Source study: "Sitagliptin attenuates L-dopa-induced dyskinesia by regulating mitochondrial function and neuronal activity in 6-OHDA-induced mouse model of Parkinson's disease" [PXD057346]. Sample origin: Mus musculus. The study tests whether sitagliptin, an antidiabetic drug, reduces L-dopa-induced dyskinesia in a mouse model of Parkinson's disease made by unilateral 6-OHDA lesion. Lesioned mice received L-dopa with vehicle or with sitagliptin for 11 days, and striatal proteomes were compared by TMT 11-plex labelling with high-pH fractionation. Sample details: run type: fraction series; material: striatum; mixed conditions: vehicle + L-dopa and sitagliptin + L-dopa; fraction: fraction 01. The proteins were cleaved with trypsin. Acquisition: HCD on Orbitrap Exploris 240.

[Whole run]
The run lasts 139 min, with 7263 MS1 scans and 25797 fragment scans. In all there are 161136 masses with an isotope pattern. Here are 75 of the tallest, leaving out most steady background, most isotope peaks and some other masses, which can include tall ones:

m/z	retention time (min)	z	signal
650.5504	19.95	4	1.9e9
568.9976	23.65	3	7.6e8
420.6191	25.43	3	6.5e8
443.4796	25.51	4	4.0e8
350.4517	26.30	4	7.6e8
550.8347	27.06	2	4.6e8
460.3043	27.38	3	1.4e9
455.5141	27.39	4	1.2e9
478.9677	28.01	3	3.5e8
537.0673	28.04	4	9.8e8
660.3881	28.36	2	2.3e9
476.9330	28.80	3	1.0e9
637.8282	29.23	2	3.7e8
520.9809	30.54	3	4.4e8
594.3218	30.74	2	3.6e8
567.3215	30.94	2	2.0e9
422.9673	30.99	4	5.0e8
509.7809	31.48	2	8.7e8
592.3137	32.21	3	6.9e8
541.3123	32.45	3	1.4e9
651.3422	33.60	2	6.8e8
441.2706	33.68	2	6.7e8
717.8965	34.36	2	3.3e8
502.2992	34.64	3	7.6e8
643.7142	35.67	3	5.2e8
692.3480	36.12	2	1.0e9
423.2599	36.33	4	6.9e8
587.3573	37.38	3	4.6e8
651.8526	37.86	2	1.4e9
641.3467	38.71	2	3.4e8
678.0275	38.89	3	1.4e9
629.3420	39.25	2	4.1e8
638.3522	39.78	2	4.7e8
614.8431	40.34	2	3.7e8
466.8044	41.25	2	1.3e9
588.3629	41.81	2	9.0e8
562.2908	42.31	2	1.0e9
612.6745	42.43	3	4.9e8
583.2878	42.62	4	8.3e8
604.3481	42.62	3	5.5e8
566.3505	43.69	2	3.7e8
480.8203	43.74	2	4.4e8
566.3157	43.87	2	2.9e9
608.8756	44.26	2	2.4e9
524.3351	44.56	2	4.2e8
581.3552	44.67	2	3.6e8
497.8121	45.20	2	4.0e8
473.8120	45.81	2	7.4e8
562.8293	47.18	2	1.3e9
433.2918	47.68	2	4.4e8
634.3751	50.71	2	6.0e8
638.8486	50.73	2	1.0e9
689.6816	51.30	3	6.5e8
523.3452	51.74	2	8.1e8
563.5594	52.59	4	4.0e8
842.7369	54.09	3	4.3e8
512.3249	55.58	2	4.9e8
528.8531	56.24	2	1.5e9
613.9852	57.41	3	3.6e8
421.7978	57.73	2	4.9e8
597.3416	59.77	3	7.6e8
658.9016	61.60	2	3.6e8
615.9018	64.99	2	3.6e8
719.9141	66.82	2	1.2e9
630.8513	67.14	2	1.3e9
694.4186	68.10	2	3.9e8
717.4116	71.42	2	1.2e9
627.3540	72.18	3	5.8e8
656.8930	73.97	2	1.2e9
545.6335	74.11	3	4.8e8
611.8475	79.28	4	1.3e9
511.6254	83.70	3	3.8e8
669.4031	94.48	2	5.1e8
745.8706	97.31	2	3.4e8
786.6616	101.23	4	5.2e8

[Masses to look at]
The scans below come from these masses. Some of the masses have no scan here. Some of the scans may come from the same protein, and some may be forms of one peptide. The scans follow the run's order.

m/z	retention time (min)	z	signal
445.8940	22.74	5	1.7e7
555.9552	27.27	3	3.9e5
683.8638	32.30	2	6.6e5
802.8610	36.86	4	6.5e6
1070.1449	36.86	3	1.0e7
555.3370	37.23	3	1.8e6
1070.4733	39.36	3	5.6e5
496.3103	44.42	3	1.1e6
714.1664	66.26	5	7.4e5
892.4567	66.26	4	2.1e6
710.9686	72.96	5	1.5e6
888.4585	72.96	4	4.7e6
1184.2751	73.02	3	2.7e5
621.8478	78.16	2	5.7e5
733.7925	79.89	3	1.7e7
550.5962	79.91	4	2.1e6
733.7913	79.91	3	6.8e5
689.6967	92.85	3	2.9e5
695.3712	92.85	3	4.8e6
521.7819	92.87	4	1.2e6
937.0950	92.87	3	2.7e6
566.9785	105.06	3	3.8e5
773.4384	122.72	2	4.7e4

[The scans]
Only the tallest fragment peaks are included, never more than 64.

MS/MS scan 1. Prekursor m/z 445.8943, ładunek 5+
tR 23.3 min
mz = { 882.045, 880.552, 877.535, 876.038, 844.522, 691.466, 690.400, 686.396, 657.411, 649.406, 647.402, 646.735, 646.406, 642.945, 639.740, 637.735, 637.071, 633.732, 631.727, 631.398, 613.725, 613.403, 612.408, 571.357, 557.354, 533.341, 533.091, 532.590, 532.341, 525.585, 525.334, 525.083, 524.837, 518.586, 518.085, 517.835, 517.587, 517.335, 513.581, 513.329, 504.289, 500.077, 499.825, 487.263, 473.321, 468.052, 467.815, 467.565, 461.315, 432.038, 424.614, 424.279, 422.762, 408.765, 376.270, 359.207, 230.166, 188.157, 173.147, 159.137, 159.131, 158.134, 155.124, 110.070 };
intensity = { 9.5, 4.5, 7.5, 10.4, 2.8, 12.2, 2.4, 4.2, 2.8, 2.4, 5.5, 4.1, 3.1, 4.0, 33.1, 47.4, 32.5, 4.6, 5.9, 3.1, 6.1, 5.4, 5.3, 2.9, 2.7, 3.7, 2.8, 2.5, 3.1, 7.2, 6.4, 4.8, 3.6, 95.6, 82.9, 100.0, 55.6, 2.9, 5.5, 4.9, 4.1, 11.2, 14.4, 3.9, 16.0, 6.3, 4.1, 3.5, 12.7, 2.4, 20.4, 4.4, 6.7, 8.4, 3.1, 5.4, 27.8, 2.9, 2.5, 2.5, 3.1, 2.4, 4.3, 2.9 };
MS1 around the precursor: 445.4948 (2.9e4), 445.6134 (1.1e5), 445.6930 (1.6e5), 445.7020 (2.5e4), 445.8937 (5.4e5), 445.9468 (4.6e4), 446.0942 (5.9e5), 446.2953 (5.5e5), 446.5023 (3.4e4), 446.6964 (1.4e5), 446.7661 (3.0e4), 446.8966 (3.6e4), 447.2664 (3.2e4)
Peptide matches: {"(tmt)-EQK(tmt)PPK(tmt)K(tmt)PK(tmt)": "highly likely, 90%"}
Identified fragments:
230.166 whole tag
473.321 y2
461.315 y6+++
691.466 y6++
422.762 b3++
359.207 b1
642.945 y5++
487.263 b2
376.270 y1
844.522 b3

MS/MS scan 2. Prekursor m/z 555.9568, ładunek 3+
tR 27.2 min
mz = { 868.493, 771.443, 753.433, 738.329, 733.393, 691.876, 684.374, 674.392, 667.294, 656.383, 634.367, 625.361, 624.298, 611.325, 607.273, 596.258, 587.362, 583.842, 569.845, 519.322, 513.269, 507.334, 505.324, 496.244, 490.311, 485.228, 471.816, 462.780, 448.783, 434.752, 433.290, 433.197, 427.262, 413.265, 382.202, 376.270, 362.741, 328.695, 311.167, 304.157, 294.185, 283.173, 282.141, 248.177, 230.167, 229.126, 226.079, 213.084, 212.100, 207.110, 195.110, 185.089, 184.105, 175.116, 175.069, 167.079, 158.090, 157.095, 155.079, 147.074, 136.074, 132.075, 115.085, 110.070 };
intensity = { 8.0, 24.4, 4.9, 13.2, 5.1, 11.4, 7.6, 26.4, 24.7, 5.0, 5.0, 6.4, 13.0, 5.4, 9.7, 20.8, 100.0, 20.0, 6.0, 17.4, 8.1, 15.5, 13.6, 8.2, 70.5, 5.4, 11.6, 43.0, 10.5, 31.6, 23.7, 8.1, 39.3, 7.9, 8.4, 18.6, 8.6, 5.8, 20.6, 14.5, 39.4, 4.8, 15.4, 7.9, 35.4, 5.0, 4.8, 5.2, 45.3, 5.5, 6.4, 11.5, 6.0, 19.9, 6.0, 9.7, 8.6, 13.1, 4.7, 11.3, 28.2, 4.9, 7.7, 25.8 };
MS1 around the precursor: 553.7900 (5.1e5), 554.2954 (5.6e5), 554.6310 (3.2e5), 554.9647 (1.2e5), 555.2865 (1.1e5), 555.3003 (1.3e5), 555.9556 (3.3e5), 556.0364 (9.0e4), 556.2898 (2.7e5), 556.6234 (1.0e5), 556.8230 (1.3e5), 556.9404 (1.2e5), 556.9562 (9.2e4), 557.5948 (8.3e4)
Peptide matches: no confident match

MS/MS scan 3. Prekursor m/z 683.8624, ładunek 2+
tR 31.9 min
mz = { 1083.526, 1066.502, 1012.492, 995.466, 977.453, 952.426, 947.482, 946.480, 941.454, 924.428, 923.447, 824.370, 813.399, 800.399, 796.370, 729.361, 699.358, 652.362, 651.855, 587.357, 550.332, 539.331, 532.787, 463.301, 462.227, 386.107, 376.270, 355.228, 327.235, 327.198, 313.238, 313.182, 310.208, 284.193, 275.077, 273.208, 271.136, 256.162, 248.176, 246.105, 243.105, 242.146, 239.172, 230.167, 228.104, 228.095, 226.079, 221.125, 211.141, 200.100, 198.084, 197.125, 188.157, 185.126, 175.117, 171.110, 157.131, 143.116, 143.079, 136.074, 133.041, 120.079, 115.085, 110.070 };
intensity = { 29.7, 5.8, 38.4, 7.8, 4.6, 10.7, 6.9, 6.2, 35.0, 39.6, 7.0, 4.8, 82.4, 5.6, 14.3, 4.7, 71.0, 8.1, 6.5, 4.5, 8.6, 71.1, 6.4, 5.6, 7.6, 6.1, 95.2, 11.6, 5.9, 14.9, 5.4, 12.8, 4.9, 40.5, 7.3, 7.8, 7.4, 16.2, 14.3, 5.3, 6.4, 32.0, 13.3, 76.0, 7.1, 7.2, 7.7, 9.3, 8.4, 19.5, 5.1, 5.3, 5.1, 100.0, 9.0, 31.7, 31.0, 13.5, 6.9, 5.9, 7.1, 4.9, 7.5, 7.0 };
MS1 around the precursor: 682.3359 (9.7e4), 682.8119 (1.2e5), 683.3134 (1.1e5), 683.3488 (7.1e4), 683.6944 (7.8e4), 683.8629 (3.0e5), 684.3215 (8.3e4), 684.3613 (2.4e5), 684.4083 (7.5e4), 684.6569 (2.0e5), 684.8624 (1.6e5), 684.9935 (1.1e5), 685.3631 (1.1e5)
Peptide matches: {"IAVAAQNC(cam)YK(tmt)": "almost certain, 99%"}
Identified fragments:
185.126 b2
376.270 y1
813.399 y4
230.167 whole tag
539.331 y2
699.358 y3
284.193 b3
924.428 y5-NH3
1012.492 y6
941.454 y5
242.146 AVA internal
171.110 AV internal
157.131 a2
1083.526 y7
200.100 AQ internal
796.370 y4-NH3
143.116 AV-CO internal
313.182 AVAA internal
355.228 b4
995.466 y6-NH3
115.085 AA-CO internal
271.136 AAQ internal
275.077 NC(cam) internal
133.041 Imm-C(cam)
143.079 AA internal
243.105 QN internal
327.235 a4
136.074 Imm-Y
1066.502 y7-NH3

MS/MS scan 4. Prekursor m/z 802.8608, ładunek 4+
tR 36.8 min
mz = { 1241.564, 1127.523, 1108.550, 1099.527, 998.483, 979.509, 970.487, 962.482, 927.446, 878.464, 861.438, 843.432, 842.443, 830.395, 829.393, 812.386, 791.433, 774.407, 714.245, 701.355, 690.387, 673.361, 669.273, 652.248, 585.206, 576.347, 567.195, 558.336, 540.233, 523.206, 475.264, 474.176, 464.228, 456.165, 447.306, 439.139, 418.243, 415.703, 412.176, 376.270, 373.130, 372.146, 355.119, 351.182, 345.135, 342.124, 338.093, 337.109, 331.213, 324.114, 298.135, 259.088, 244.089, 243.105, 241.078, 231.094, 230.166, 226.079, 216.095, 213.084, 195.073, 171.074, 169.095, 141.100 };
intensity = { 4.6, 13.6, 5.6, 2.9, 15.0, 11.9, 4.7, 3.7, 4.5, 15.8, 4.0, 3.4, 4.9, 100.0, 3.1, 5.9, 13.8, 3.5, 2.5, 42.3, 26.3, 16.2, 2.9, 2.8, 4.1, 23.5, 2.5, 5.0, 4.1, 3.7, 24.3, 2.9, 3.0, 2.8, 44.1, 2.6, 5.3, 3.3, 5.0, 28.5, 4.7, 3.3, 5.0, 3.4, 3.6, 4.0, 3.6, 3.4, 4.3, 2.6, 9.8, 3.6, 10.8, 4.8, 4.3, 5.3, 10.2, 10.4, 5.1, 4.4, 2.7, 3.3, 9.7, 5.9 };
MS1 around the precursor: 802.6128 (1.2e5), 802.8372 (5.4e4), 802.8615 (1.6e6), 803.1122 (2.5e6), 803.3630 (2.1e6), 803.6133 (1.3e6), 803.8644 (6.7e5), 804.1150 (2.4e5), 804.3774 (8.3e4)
Peptide matches: {"(tmt)-TSGPEEPAENQEETENEETSTNEAK(tmt)": "almost certain, 99%"}
Identified fragments:
830.395 b6
447.306 y2
701.355 b5
376.270 y1
690.387 y4
475.264 b3
576.347 y3
673.361 y4-NH3
878.464 y6
998.483 b8
791.433 y5
1127.523 b9
979.509 y7
244.089 EN internal
226.079 EN-H2O internal
230.166 whole tag
298.135 EPA internal
169.095 PA internal
812.386 b6-H2O
141.100 PA-CO internal
1108.550 y8
418.243 b2
231.094 ET internal
216.095 TN internal
558.336 y3-H2O
412.176 PAEN internal
355.119 ENE-H2O internal
243.105 NQ internal
970.487 a8
373.130 ENE internal
1241.564 b10
927.446 b7
213.084 ET-H2O internal
241.078 EE-H2O internal
331.213 b1
540.233 PAENQ internal
861.438 y6-NH3
962.482 y7-NH3
259.088 EE internal
345.135 TEN internal
774.407 y5-NH3
372.146 ENQ internal
1099.527 a9
474.176 ETEN internal
669.273 PAENQE internal

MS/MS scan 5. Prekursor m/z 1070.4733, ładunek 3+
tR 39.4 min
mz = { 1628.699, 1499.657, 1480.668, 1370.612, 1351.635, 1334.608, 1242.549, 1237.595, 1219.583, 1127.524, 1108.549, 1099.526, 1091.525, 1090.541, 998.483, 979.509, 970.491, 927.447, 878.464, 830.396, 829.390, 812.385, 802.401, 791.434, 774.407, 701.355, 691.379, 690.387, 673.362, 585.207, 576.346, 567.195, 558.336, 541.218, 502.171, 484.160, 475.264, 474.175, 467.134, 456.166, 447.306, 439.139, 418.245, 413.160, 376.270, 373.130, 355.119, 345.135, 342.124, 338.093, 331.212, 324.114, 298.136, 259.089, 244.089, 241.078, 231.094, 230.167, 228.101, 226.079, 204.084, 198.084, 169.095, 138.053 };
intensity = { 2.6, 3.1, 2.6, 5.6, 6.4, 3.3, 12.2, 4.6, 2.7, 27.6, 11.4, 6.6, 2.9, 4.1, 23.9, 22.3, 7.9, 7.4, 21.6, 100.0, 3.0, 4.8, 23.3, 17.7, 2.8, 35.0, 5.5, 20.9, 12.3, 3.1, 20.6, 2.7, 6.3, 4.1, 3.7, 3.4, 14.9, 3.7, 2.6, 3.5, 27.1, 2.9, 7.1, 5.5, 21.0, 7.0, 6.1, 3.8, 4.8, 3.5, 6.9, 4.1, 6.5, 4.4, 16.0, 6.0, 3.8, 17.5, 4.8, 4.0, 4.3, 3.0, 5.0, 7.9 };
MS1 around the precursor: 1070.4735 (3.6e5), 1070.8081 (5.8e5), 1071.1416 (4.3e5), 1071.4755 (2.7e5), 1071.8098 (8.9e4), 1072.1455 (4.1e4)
Against scan 4, the neutral mass is about 0.98 Da heavier. The peaks in common include scan 4's y1, y2, y3, y4, y5, y6, y7 and y8. Shifted by that mass: that scan's b10 to 1242.549.
Peptide matches: {"(tmt)-TSGPEEPAEN(deam)QEETENEETSTNEAK(tmt)": "almost certain, 98%"}
Identified fragments:
830.396 b6
701.355 b5
1127.524 b9
447.306 y2
998.483 b8
802.401 a6
979.509 y7
878.464 y6
376.270 y1
690.387 y4
576.346 y3
791.434 y5
230.167 whole tag
244.089 N(deam)Q internal
475.264 b3
673.362 y4-NH3
1242.549 b10
1108.549 y8
970.491 a8
927.447 b7
418.245 b2
373.130 EN(deam)Q internal
331.212 b1
1099.526 a9
298.136 EPA internal
1351.635 y10
558.336 y3-H2O
355.119 EN(deam)Q-H2O internal
241.078 EE-H2O internal
1370.612 b11
413.160 GPEE internal
169.095 PA internal
812.385 b6-H2O
1237.595 y9
259.089 EE internal
1090.541 y8-H2O
541.218 PAEN(deam)Q internal
345.135 TEN internal
231.094 ET internal
502.171 EN(deam)QE internal
474.175 ETEN internal
1334.608 y10-NH3
1499.657 b12
1091.525 y8-NH3
774.407 y5-NH3
1219.583 y9-H2O
1628.699 b13
1480.668 y11

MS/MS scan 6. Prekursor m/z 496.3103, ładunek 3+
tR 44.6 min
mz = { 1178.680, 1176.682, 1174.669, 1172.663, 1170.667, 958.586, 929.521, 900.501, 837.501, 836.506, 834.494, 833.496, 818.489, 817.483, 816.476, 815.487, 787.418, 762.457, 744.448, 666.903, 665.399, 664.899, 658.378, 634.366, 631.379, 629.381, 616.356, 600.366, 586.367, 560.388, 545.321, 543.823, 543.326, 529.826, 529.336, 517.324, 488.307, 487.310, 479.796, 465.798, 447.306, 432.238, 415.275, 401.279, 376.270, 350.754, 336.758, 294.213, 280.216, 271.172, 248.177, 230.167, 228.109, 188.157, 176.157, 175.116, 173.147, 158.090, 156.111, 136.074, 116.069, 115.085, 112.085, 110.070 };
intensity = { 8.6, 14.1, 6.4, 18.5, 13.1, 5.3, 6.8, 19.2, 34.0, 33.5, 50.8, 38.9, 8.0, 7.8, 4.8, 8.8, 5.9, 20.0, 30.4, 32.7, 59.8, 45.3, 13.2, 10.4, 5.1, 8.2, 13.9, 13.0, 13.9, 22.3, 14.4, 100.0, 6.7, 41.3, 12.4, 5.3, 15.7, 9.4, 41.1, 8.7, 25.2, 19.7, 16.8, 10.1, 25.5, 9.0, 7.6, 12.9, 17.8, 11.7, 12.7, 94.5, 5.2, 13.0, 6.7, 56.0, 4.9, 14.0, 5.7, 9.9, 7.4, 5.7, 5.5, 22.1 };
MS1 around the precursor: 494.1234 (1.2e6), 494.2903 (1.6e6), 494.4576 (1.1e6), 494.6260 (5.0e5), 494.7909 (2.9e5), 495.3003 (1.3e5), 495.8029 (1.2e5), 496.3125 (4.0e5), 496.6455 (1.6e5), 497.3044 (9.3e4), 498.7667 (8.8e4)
Peptide matches: {"(tmt)-K(tmt)LEEQILR": "almost certain, 99%"}
Identified fragments:
543.823 b5++
230.167 whole tag
175.116 y1
479.796 b4++
900.501 y7
415.275 b3++
158.090 y1-NH3
658.378 y5
600.366 b6++
294.213 b1++
529.336 y4
271.172 y2-NH3
401.279 y3
350.754 b2++
787.418 y6
112.085 Imm-R-NH3
958.586 b4

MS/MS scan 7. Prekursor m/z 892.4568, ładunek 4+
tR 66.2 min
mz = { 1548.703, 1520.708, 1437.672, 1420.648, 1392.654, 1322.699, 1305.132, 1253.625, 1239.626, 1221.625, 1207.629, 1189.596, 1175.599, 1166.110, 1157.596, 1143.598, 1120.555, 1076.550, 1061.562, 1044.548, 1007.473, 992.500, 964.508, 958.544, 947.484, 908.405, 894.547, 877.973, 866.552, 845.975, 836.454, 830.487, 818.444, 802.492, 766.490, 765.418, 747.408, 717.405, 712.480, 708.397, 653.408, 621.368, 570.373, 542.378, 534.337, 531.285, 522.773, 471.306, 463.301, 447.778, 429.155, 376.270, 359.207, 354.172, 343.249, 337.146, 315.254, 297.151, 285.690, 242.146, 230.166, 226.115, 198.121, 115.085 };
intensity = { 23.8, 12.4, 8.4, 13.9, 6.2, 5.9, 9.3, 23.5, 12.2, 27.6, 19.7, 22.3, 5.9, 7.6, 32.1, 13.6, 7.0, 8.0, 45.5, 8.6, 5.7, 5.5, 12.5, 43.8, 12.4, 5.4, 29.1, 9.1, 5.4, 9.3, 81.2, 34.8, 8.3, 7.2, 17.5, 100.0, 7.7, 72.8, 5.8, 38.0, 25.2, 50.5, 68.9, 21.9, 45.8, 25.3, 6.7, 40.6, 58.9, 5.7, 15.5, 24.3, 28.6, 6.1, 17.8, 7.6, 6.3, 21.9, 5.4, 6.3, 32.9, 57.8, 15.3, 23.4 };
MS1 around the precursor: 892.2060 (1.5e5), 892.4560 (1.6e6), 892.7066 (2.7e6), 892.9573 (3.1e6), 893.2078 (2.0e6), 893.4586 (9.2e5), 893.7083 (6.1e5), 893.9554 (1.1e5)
Peptide matches: {"(tmt)-LQVM(ox)IQPSEDIVRPENGPEQPQAGSSASK(tmt)": "almost certain, 99%"}
Identified fragments:
765.418 y6
836.454 y7
717.405 b4
570.373 b3
463.301 y2
226.115 QP internal
621.368 y4
534.337 y3
1061.562 y9
958.544 b6
471.306 b2
708.397 y5
830.487 b5
230.166 whole tag
894.547 b6-CH4SO
531.285 y9++
653.408 b4-CH4SO
376.270 y1
1253.625 b20++
1189.596 b19++
297.151 PQA internal
542.378 a3
343.249 b1
766.490 b5-CH4SO
429.155 PSED internal
198.121 QP-CO internal
964.508 y8
947.484 y8-NH3
1305.132 y23++
877.973 b13++
818.444 y7-H2O
1076.550 b17++
747.408 y6-H2O
802.492 a5
522.773 y9-NH3++
315.254 a1
242.146 IQ internal
354.172 QPQ internal
1322.699 b10-CH4SO

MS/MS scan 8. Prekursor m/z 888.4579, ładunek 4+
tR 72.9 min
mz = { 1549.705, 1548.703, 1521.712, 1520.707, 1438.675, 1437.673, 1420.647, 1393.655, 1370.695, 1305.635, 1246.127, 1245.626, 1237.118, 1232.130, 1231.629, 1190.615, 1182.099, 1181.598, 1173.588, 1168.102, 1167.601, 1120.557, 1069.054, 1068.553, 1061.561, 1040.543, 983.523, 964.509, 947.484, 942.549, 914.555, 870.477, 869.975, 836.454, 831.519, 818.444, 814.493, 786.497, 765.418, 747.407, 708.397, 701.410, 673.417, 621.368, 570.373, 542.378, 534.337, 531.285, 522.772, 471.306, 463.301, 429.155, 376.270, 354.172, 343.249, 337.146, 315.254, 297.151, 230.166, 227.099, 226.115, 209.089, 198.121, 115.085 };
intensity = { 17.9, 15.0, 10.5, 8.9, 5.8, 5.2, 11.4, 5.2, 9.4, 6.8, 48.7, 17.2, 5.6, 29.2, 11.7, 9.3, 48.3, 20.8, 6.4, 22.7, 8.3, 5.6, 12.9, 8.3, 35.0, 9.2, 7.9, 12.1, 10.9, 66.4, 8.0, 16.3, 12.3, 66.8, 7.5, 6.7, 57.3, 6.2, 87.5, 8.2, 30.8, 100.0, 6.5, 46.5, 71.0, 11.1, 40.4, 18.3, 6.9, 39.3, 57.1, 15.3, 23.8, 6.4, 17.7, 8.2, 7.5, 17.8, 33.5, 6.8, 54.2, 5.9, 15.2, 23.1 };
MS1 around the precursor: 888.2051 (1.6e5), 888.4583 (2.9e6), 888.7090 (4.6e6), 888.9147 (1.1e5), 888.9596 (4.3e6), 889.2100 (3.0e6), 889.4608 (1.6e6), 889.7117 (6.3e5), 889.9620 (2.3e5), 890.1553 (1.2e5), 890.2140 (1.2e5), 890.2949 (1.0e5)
Compared with scan 7, the neutral mass is about 16.00 Da lighter. Recurring here: that scan's y3, y4, y5, y6, y7, y8, y9 and y9++. Moved by the same mass, divided by the ion's charge: scan 7's b4 to 701.410, b5 to 814.493, b6 to 942.549, b13++ to 869.975, b17++ to 1068.553.
Peptide matches: {"(tmt)-LQVMIQPSEDIVRPENGPEQPQAGSSASK(tmt)": "almost certain, 99%"}
Identified fragments:
701.410 b4
765.418 y6
570.373 b3
836.454 y7
942.549 b6
814.493 b5
463.301 y2
226.115 QP internal
1246.127 b20++ isotope
1182.099 b19++ isotope
621.368 y4
534.337 y3
471.306 b2
1061.561 y9
230.166 whole tag
708.397 y5
376.270 y1
1181.598 b19++
531.285 y9++
297.151 PQA internal
343.249 b1
1245.626 b20++
870.477 b13++ isotope
429.155 PSED internal
198.121 QP-CO internal
1069.054 b17++ isotope
869.975 b13++
964.509 y8
542.378 a3
947.484 y8-NH3
1370.695 b10
1068.553 b17++
747.407 y6-H2O
914.555 a6
315.254 a1
522.772 y9-NH3++
227.099 PE internal
818.444 y7-H2O
673.417 a4
354.172 QPQ internal
786.497 a5
209.089 PE-H2O internal
1237.118 b20-NH3++

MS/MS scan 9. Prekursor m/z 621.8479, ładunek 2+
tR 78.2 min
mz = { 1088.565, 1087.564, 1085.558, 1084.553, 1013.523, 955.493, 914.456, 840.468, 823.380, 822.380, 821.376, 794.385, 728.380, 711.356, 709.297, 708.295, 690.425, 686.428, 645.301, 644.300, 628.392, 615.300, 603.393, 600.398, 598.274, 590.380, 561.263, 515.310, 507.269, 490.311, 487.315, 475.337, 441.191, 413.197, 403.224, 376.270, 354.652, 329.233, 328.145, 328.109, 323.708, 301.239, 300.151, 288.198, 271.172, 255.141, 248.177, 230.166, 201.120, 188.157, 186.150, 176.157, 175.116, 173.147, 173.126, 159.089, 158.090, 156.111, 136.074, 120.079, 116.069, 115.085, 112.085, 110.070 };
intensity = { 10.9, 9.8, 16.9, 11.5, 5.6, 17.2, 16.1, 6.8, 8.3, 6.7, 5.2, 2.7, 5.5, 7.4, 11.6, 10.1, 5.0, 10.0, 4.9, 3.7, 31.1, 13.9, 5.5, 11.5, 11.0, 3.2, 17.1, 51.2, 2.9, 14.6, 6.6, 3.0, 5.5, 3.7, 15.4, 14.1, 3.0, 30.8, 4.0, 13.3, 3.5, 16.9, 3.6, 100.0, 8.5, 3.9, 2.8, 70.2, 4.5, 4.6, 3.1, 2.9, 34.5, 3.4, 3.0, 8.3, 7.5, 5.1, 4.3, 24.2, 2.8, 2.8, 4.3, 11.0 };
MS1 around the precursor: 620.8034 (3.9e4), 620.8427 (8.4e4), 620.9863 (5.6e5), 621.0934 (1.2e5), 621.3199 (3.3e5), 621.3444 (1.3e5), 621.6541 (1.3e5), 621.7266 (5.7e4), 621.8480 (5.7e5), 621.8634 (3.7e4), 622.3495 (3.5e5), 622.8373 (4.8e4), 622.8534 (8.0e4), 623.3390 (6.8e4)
Peptide matches: {"(tmt)-VWIPDDLR": "almost certain, 99%"}
Identified fragments:
288.198 y2
230.166 whole tag
515.310 b2
175.116 y1
628.392 b3
329.233 b1
955.493 b6
301.239 a1
914.456 y7
403.224 y3
615.300 y5
328.109 PDD internal
600.398 a3
598.274 y5-NH3
271.172 y2-NH3
159.089 Imm-W
158.090 y1-NH3
711.356 y6-NH3
840.468 b5
487.315 a2
728.380 y6
441.191 IPDD internal
112.085 Imm-R-NH3
Apparently also in the isolation window: (tmt)-ESDM(ox)IMAFSINK(tmt)/3 at m/z 620.65, with y1 376.270, y2 490.311, b3 561.263, y3 603.393, y4 690.425, b4 708.295, b5 821.376

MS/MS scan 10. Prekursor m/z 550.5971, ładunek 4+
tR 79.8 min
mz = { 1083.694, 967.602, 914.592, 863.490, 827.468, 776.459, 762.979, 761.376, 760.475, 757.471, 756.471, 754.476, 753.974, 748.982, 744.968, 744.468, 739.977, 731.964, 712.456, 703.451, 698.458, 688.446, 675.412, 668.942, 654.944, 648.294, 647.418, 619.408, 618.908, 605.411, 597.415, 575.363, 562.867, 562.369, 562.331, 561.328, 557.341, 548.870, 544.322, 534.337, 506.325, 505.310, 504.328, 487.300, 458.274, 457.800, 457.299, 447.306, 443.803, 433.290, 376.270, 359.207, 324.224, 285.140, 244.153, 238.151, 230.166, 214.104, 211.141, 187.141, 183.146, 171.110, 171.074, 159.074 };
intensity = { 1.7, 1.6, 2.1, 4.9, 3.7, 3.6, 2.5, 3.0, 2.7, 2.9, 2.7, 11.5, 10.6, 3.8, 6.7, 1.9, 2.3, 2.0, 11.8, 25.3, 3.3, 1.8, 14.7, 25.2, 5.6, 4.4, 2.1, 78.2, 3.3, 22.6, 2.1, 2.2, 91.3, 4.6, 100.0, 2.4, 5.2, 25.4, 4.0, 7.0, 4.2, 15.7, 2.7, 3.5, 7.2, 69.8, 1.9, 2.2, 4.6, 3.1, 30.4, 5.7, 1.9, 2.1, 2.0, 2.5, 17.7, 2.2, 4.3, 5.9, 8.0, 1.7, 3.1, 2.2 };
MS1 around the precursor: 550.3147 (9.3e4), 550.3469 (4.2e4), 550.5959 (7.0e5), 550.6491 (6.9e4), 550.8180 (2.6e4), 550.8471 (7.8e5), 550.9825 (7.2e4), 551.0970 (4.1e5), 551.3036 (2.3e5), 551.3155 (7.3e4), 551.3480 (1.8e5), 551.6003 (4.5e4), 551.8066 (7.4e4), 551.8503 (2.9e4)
Peptide matches: {"(tmt)-EVVK(tmt)PLLVSTLGEK(tmt)": "almost certain, 99%"}
Identified fragments:
562.331 y3
562.867 b6++
619.408 b7++
457.800 b4++
376.270 y1
703.451 b9-H2O++
668.942 b8++
230.166 whole tag
505.310 y2
675.412 y4
712.456 b9++
754.476 b10-H2O++ isotope
753.974 b10-H2O++
183.146 PL-CO internal
458.274 b2
359.207 b1
557.341 b3
863.490 y6
211.141 PL internal
506.325 b5++
544.322 y3-H2O
776.459 y5
487.300 y2-H2O
762.979 b10++
914.592 b4
244.153 y2-H2O++
324.224 PLL internal
171.110 LG internal

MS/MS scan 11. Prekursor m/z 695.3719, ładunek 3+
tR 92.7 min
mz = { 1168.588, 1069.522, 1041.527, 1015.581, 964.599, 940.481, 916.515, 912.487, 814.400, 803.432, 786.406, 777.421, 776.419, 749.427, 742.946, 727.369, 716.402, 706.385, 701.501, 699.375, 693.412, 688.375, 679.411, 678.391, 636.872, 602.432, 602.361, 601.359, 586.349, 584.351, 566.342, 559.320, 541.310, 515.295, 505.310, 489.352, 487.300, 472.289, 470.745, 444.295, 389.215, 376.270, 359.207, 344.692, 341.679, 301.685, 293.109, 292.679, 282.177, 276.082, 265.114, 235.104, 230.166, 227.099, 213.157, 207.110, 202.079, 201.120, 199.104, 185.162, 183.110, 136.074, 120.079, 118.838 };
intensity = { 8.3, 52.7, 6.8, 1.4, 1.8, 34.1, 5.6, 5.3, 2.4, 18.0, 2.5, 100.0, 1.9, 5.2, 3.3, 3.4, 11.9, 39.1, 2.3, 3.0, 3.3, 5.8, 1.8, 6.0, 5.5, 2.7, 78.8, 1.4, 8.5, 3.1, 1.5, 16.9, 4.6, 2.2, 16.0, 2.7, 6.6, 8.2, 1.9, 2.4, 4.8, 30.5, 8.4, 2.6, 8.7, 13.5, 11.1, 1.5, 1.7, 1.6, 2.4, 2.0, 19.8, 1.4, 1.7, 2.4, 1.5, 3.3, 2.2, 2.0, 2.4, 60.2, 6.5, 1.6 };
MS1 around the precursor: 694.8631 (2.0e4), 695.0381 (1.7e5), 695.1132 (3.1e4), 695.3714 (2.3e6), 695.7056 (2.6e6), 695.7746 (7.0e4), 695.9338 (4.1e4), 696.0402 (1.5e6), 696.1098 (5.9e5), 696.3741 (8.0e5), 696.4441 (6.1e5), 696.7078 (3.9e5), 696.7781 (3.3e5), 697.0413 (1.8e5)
Peptide matches: {"(tmt)-EISFAYEVLSNPEK(tmt)": "almost certain, 99%"}
Identified fragments:
777.421 b5
602.361 y3
136.074 Imm-Y
1069.522 b7
706.385 b4
940.481 b6
376.270 y1
230.166 whole tag
803.432 y5
559.320 b3
505.310 y2
301.685 y3++
716.402 y4
293.109 YE internal
359.207 b1
1168.588 b8
472.289 b2
1041.527 a7
487.300 y2-H2O
120.079 Imm-F
678.391 a4
688.375 b4-H2O
916.515 y6
912.487 a6
749.427 a5
541.310 b3-H2O
201.120 IS internal
584.351 y3-H2O
699.375 y4-NH3
786.406 y5-NH3
183.110 IS-H2O internal
265.114 YE-CO internal
207.110 SF-CO internal
444.295 a2
199.104 PE-CO internal
235.104 SF internal
185.162 VL-CO internal
213.157 VL internal
202.079 SN internal
292.679 y3-H2O++
1015.581 y7
227.099 PE internal

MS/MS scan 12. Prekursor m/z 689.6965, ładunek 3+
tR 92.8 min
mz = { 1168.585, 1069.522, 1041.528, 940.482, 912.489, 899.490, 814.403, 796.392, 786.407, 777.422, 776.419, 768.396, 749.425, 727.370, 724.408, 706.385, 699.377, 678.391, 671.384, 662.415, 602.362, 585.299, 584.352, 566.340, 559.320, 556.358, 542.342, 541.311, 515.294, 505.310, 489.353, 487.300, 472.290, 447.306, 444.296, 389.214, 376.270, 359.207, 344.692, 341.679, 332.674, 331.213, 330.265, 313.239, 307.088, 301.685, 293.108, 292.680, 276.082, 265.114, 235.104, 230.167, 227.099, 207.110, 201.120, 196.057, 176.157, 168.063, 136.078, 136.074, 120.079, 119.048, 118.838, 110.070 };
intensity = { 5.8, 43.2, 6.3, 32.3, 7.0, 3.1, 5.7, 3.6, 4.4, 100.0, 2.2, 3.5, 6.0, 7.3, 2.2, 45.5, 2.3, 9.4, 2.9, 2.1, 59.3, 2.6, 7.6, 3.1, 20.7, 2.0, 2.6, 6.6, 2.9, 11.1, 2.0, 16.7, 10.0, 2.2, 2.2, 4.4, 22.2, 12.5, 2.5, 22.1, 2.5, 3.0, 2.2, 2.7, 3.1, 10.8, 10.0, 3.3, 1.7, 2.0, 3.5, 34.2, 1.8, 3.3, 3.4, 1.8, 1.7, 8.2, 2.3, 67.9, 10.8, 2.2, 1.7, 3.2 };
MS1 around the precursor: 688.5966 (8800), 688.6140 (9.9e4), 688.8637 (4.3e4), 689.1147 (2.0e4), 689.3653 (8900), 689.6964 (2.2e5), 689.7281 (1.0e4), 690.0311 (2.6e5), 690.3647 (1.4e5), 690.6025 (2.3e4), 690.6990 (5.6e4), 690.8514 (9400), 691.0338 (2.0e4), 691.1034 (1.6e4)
Relative to scan 11, this peptide measures about 17.03 Da lighter. Shared peaks include that scan's b5, b6, b7, b8, y1, y2, y3 and y3++. Moved by the same mass: that scan's y4 to 699.377, y5 to 786.407, y6 to 899.490.
Peptide matches: {"(tmt)-EISFAYEVLSN(-nh3)PEK(tmt)": "more likely than not, 75%"}
Identified fragments:
777.422 b5
136.074 Imm-Y
602.362 y3
706.385 b4
1069.522 b7
230.167 whole tag
940.482 b6
376.270 y1
341.679 y4-NH3++
559.320 b3
487.300 y2-H2O
359.207 b1
505.310 y2
301.685 y3++
120.079 Imm-F
293.108 YE internal
472.290 b2
678.391 a4
584.352 y3-H2O
912.489 a6
541.311 b3-H2O
1041.528 a7
749.425 a5
1168.585 b8
786.407 y5
235.104 SF internal
768.396 y5-H2O
201.120 IS internal
207.110 SF-CO internal
292.680 y3-H2O++
899.490 y6
331.213 a1
699.377 y4
444.296 a2
265.114 YE-CO internal
227.099 PE internal

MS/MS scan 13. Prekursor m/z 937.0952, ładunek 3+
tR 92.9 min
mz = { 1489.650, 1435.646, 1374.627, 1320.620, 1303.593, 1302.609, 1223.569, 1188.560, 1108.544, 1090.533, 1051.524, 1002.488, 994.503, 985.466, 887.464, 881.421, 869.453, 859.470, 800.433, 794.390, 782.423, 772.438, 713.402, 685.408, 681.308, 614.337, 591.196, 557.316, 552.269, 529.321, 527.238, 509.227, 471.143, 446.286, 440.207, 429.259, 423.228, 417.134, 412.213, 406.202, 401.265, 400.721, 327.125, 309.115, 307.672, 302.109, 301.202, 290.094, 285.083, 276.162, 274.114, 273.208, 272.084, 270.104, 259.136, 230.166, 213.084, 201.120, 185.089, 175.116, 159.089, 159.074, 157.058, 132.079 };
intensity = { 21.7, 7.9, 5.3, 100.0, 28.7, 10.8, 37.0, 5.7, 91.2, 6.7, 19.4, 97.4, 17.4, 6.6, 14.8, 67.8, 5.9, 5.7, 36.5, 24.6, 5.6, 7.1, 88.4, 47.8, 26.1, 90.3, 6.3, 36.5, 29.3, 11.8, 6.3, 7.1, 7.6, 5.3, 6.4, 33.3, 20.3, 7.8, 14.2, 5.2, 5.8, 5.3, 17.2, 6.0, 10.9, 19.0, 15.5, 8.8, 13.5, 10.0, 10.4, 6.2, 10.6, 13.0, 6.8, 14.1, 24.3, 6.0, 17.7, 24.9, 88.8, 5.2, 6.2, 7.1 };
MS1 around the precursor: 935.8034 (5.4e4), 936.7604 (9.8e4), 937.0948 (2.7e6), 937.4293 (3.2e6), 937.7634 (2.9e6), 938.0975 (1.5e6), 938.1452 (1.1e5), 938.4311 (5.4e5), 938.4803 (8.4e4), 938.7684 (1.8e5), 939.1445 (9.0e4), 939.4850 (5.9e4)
Peptide matches: {"(tmt)-AQQGVSSDWDADPDGGLSLEEFTR": "almost certain, 99%"}
Identified fragments:
1320.620 y12
1002.488 b8
1108.544 y10
614.337 b4
159.089 Imm-W
713.402 b5
881.421 y7
685.408 a5
1223.569 y11
800.433 b6
557.316 b3
429.259 b2
552.269 y4
1303.593 b10
681.308 y5
175.116 y1
794.390 y6
213.084 DP internal
1489.650 b12
423.228 y3
1051.524 y9
302.109 DW internal
185.089 DP-CO internal
994.503 y8
327.125 PDGG internal
301.202 b1
887.464 b7
230.166 whole tag
270.104 PDG internal
529.321 a3
1302.609 y12-H2O
272.084 SSD-H2O internal
274.114 DW-CO internal
276.162 y2
290.094 SSD internal
1435.646 y13
417.134 DWD internal
772.438 a6
259.136 y2-NH3
1090.533 y10-H2O
985.466 b8-NH3
440.207 PDGGL internal
527.238 PDGGLS internal
273.208 a1
201.120 LS internal
869.453 b7-H2O
401.265 a2
859.470 a7
1188.560 b9
782.423 b6-H2O
1374.627 b11
406.202 y3-NH3

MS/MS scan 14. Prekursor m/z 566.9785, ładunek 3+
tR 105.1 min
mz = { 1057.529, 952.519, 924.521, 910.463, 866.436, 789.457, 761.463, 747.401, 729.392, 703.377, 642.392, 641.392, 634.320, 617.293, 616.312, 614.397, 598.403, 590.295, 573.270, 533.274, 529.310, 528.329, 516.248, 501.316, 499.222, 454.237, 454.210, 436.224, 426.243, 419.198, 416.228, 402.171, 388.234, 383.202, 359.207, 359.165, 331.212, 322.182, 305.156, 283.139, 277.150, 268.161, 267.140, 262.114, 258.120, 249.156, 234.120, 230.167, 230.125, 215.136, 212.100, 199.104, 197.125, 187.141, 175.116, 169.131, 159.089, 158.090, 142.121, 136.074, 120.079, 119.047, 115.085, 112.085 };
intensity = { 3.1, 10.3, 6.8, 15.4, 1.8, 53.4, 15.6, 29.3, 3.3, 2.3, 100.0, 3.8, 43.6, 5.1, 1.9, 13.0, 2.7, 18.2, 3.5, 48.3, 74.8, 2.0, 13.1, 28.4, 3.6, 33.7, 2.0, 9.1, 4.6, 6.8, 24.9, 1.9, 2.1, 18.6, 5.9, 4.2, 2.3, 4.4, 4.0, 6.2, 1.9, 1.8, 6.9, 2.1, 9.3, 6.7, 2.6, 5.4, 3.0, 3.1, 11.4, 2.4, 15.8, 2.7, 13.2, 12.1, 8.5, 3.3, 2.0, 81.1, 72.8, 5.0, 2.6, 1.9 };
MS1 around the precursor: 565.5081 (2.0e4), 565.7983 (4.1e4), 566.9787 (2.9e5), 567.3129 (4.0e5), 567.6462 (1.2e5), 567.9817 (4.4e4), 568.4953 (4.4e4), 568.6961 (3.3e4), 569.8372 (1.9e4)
Peptide matches: {"(tmt)-EGILFYITPNFR": "almost certain, 99%"}
Identified fragments:
642.392 b4
136.074 Imm-Y
529.310 b3
120.079 Imm-F
789.457 b5
533.274 y4
634.320 y5
747.401 y6
501.316 a3
416.228 b2
197.125 IT-H2O internal
761.463 a5
910.463 y7
175.116 y1
516.248 y4-NH3
614.397 a4
212.100 PN internal
952.519 b6
436.224 y3
267.140 y4++
924.521 a6
419.198 y3-NH3
249.156 YI-CO internal
359.207 b1
230.167 whole tag
617.293 y5-NH3
322.182 y2
359.165 PNF internal
305.156 y2-NH3
729.392 y6-H2O
158.090 y1-NH3
215.136 IT internal
1057.529 y8
187.141 IT-CO internal
234.120 NF-CO internal
199.104 TP internal
331.212 a1
388.234 a2
262.114 NF internal
616.312 y5-H2O
112.085 Imm-R-NH3
277.150 YI internal

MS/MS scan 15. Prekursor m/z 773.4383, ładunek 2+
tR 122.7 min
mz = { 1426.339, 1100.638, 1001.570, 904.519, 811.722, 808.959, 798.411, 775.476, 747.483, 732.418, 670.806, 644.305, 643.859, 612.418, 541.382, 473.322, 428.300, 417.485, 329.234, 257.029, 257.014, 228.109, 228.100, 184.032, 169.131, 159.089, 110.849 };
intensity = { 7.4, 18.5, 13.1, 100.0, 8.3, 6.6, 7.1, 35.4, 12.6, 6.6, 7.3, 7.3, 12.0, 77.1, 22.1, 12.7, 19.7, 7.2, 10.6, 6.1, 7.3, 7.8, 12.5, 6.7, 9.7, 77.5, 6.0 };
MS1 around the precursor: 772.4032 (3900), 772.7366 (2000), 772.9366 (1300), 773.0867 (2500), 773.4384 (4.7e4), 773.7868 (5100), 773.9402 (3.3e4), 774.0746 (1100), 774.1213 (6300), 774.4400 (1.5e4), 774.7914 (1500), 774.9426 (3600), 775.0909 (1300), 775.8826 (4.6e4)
Peptide matches: {"(tmt)-VVLAYEPVWAIG": "almost certain, 99%"}
Identified fragments:
904.519 b6
159.089 Imm-W
612.418 b4
775.476 b5
541.382 b3
428.300 b2
1100.638 b8
1001.570 b7
747.483 a5
329.234 b1

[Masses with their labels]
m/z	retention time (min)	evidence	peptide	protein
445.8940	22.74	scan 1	(tmt)-EQK(tmt)PPK(tmt)K(tmt)PK(tmt)	Mecp2
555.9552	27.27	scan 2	unknown	-
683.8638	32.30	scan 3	IAVAAQNC(cam)YK(tmt)	Tpi1
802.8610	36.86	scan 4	(tmt)-TSGPEEPAENQEETENEETSTNEAK(tmt)	Lnpk
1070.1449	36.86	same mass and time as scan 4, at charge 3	(tmt)-TSGPEEPAENQEETENEETSTNEAK(tmt)	Lnpk
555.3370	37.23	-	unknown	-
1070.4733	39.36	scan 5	(tmt)-TSGPEEPAEN(deam)QEETENEETSTNEAK(tmt)	Lnpk
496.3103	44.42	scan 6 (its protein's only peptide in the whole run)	(tmt)-K(tmt)LEEQILR	Pagr1a (rests on one peptide)
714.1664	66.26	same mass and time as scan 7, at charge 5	(tmt)-LQVM(ox)IQPSEDIVRPENGPEQPQAGSSASK(tmt)	Slc6a1
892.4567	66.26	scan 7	(tmt)-LQVM(ox)IQPSEDIVRPENGPEQPQAGSSASK(tmt)	Slc6a1
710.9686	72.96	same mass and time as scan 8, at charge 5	(tmt)-LQVMIQPSEDIVRPENGPEQPQAGSSASK(tmt)	Slc6a1
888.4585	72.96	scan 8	(tmt)-LQVMIQPSEDIVRPENGPEQPQAGSSASK(tmt)	Slc6a1
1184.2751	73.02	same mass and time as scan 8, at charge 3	(tmt)-LQVMIQPSEDIVRPENGPEQPQAGSSASK(tmt)	Slc6a1
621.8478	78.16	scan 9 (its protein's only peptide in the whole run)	(tmt)-VWIPDDLR	Pex1 (rests on one peptide)
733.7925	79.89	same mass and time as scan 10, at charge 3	(tmt)-EVVK(tmt)PLLVSTLGEK(tmt)	Mecp2
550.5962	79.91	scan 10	(tmt)-EVVK(tmt)PLLVSTLGEK(tmt)	Mecp2
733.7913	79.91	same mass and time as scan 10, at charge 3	(tmt)-EVVK(tmt)PLLVSTLGEK(tmt)	Mecp2
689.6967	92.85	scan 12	(tmt)-EISFAYEVLSN(-nh3)PEK(tmt) (uncertain)	Dnaja2, if the peptide is right
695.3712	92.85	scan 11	(tmt)-EISFAYEVLSNPEK(tmt)	Dnaja2
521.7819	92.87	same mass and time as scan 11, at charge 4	(tmt)-EISFAYEVLSNPEK(tmt)	Dnaja2
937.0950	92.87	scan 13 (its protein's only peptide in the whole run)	(tmt)-AQQGVSSDWDADPDGGLSLEEFTR	Slc25a23 (rests on one peptide)
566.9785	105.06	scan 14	(tmt)-EGILFYITPNFR	Slc6a1
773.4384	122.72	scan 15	(tmt)-VVLAYEPVWAIG	Tpi1

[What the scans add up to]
- Scans 1 and 10: 2 peptides of Methyl-CpG-binding protein 2 (Mecp2, Q9Z2D6). These scans cover residues 169-177 and 318-331 of its 484 residues.
- Scans 3 and 15: 2 peptides of Triosephosphate isomerase (Tpi1, P17751). These scans cover residues 60-69 and 161-172 of its 249 residues.
- Scans 7, 8 and 14: 2 peptides of Sodium- and chloride-dependent GABA transporter 1 (Slc6a1, P31648). These scans cover residues 266-277 and 567-595 of its 599 residues.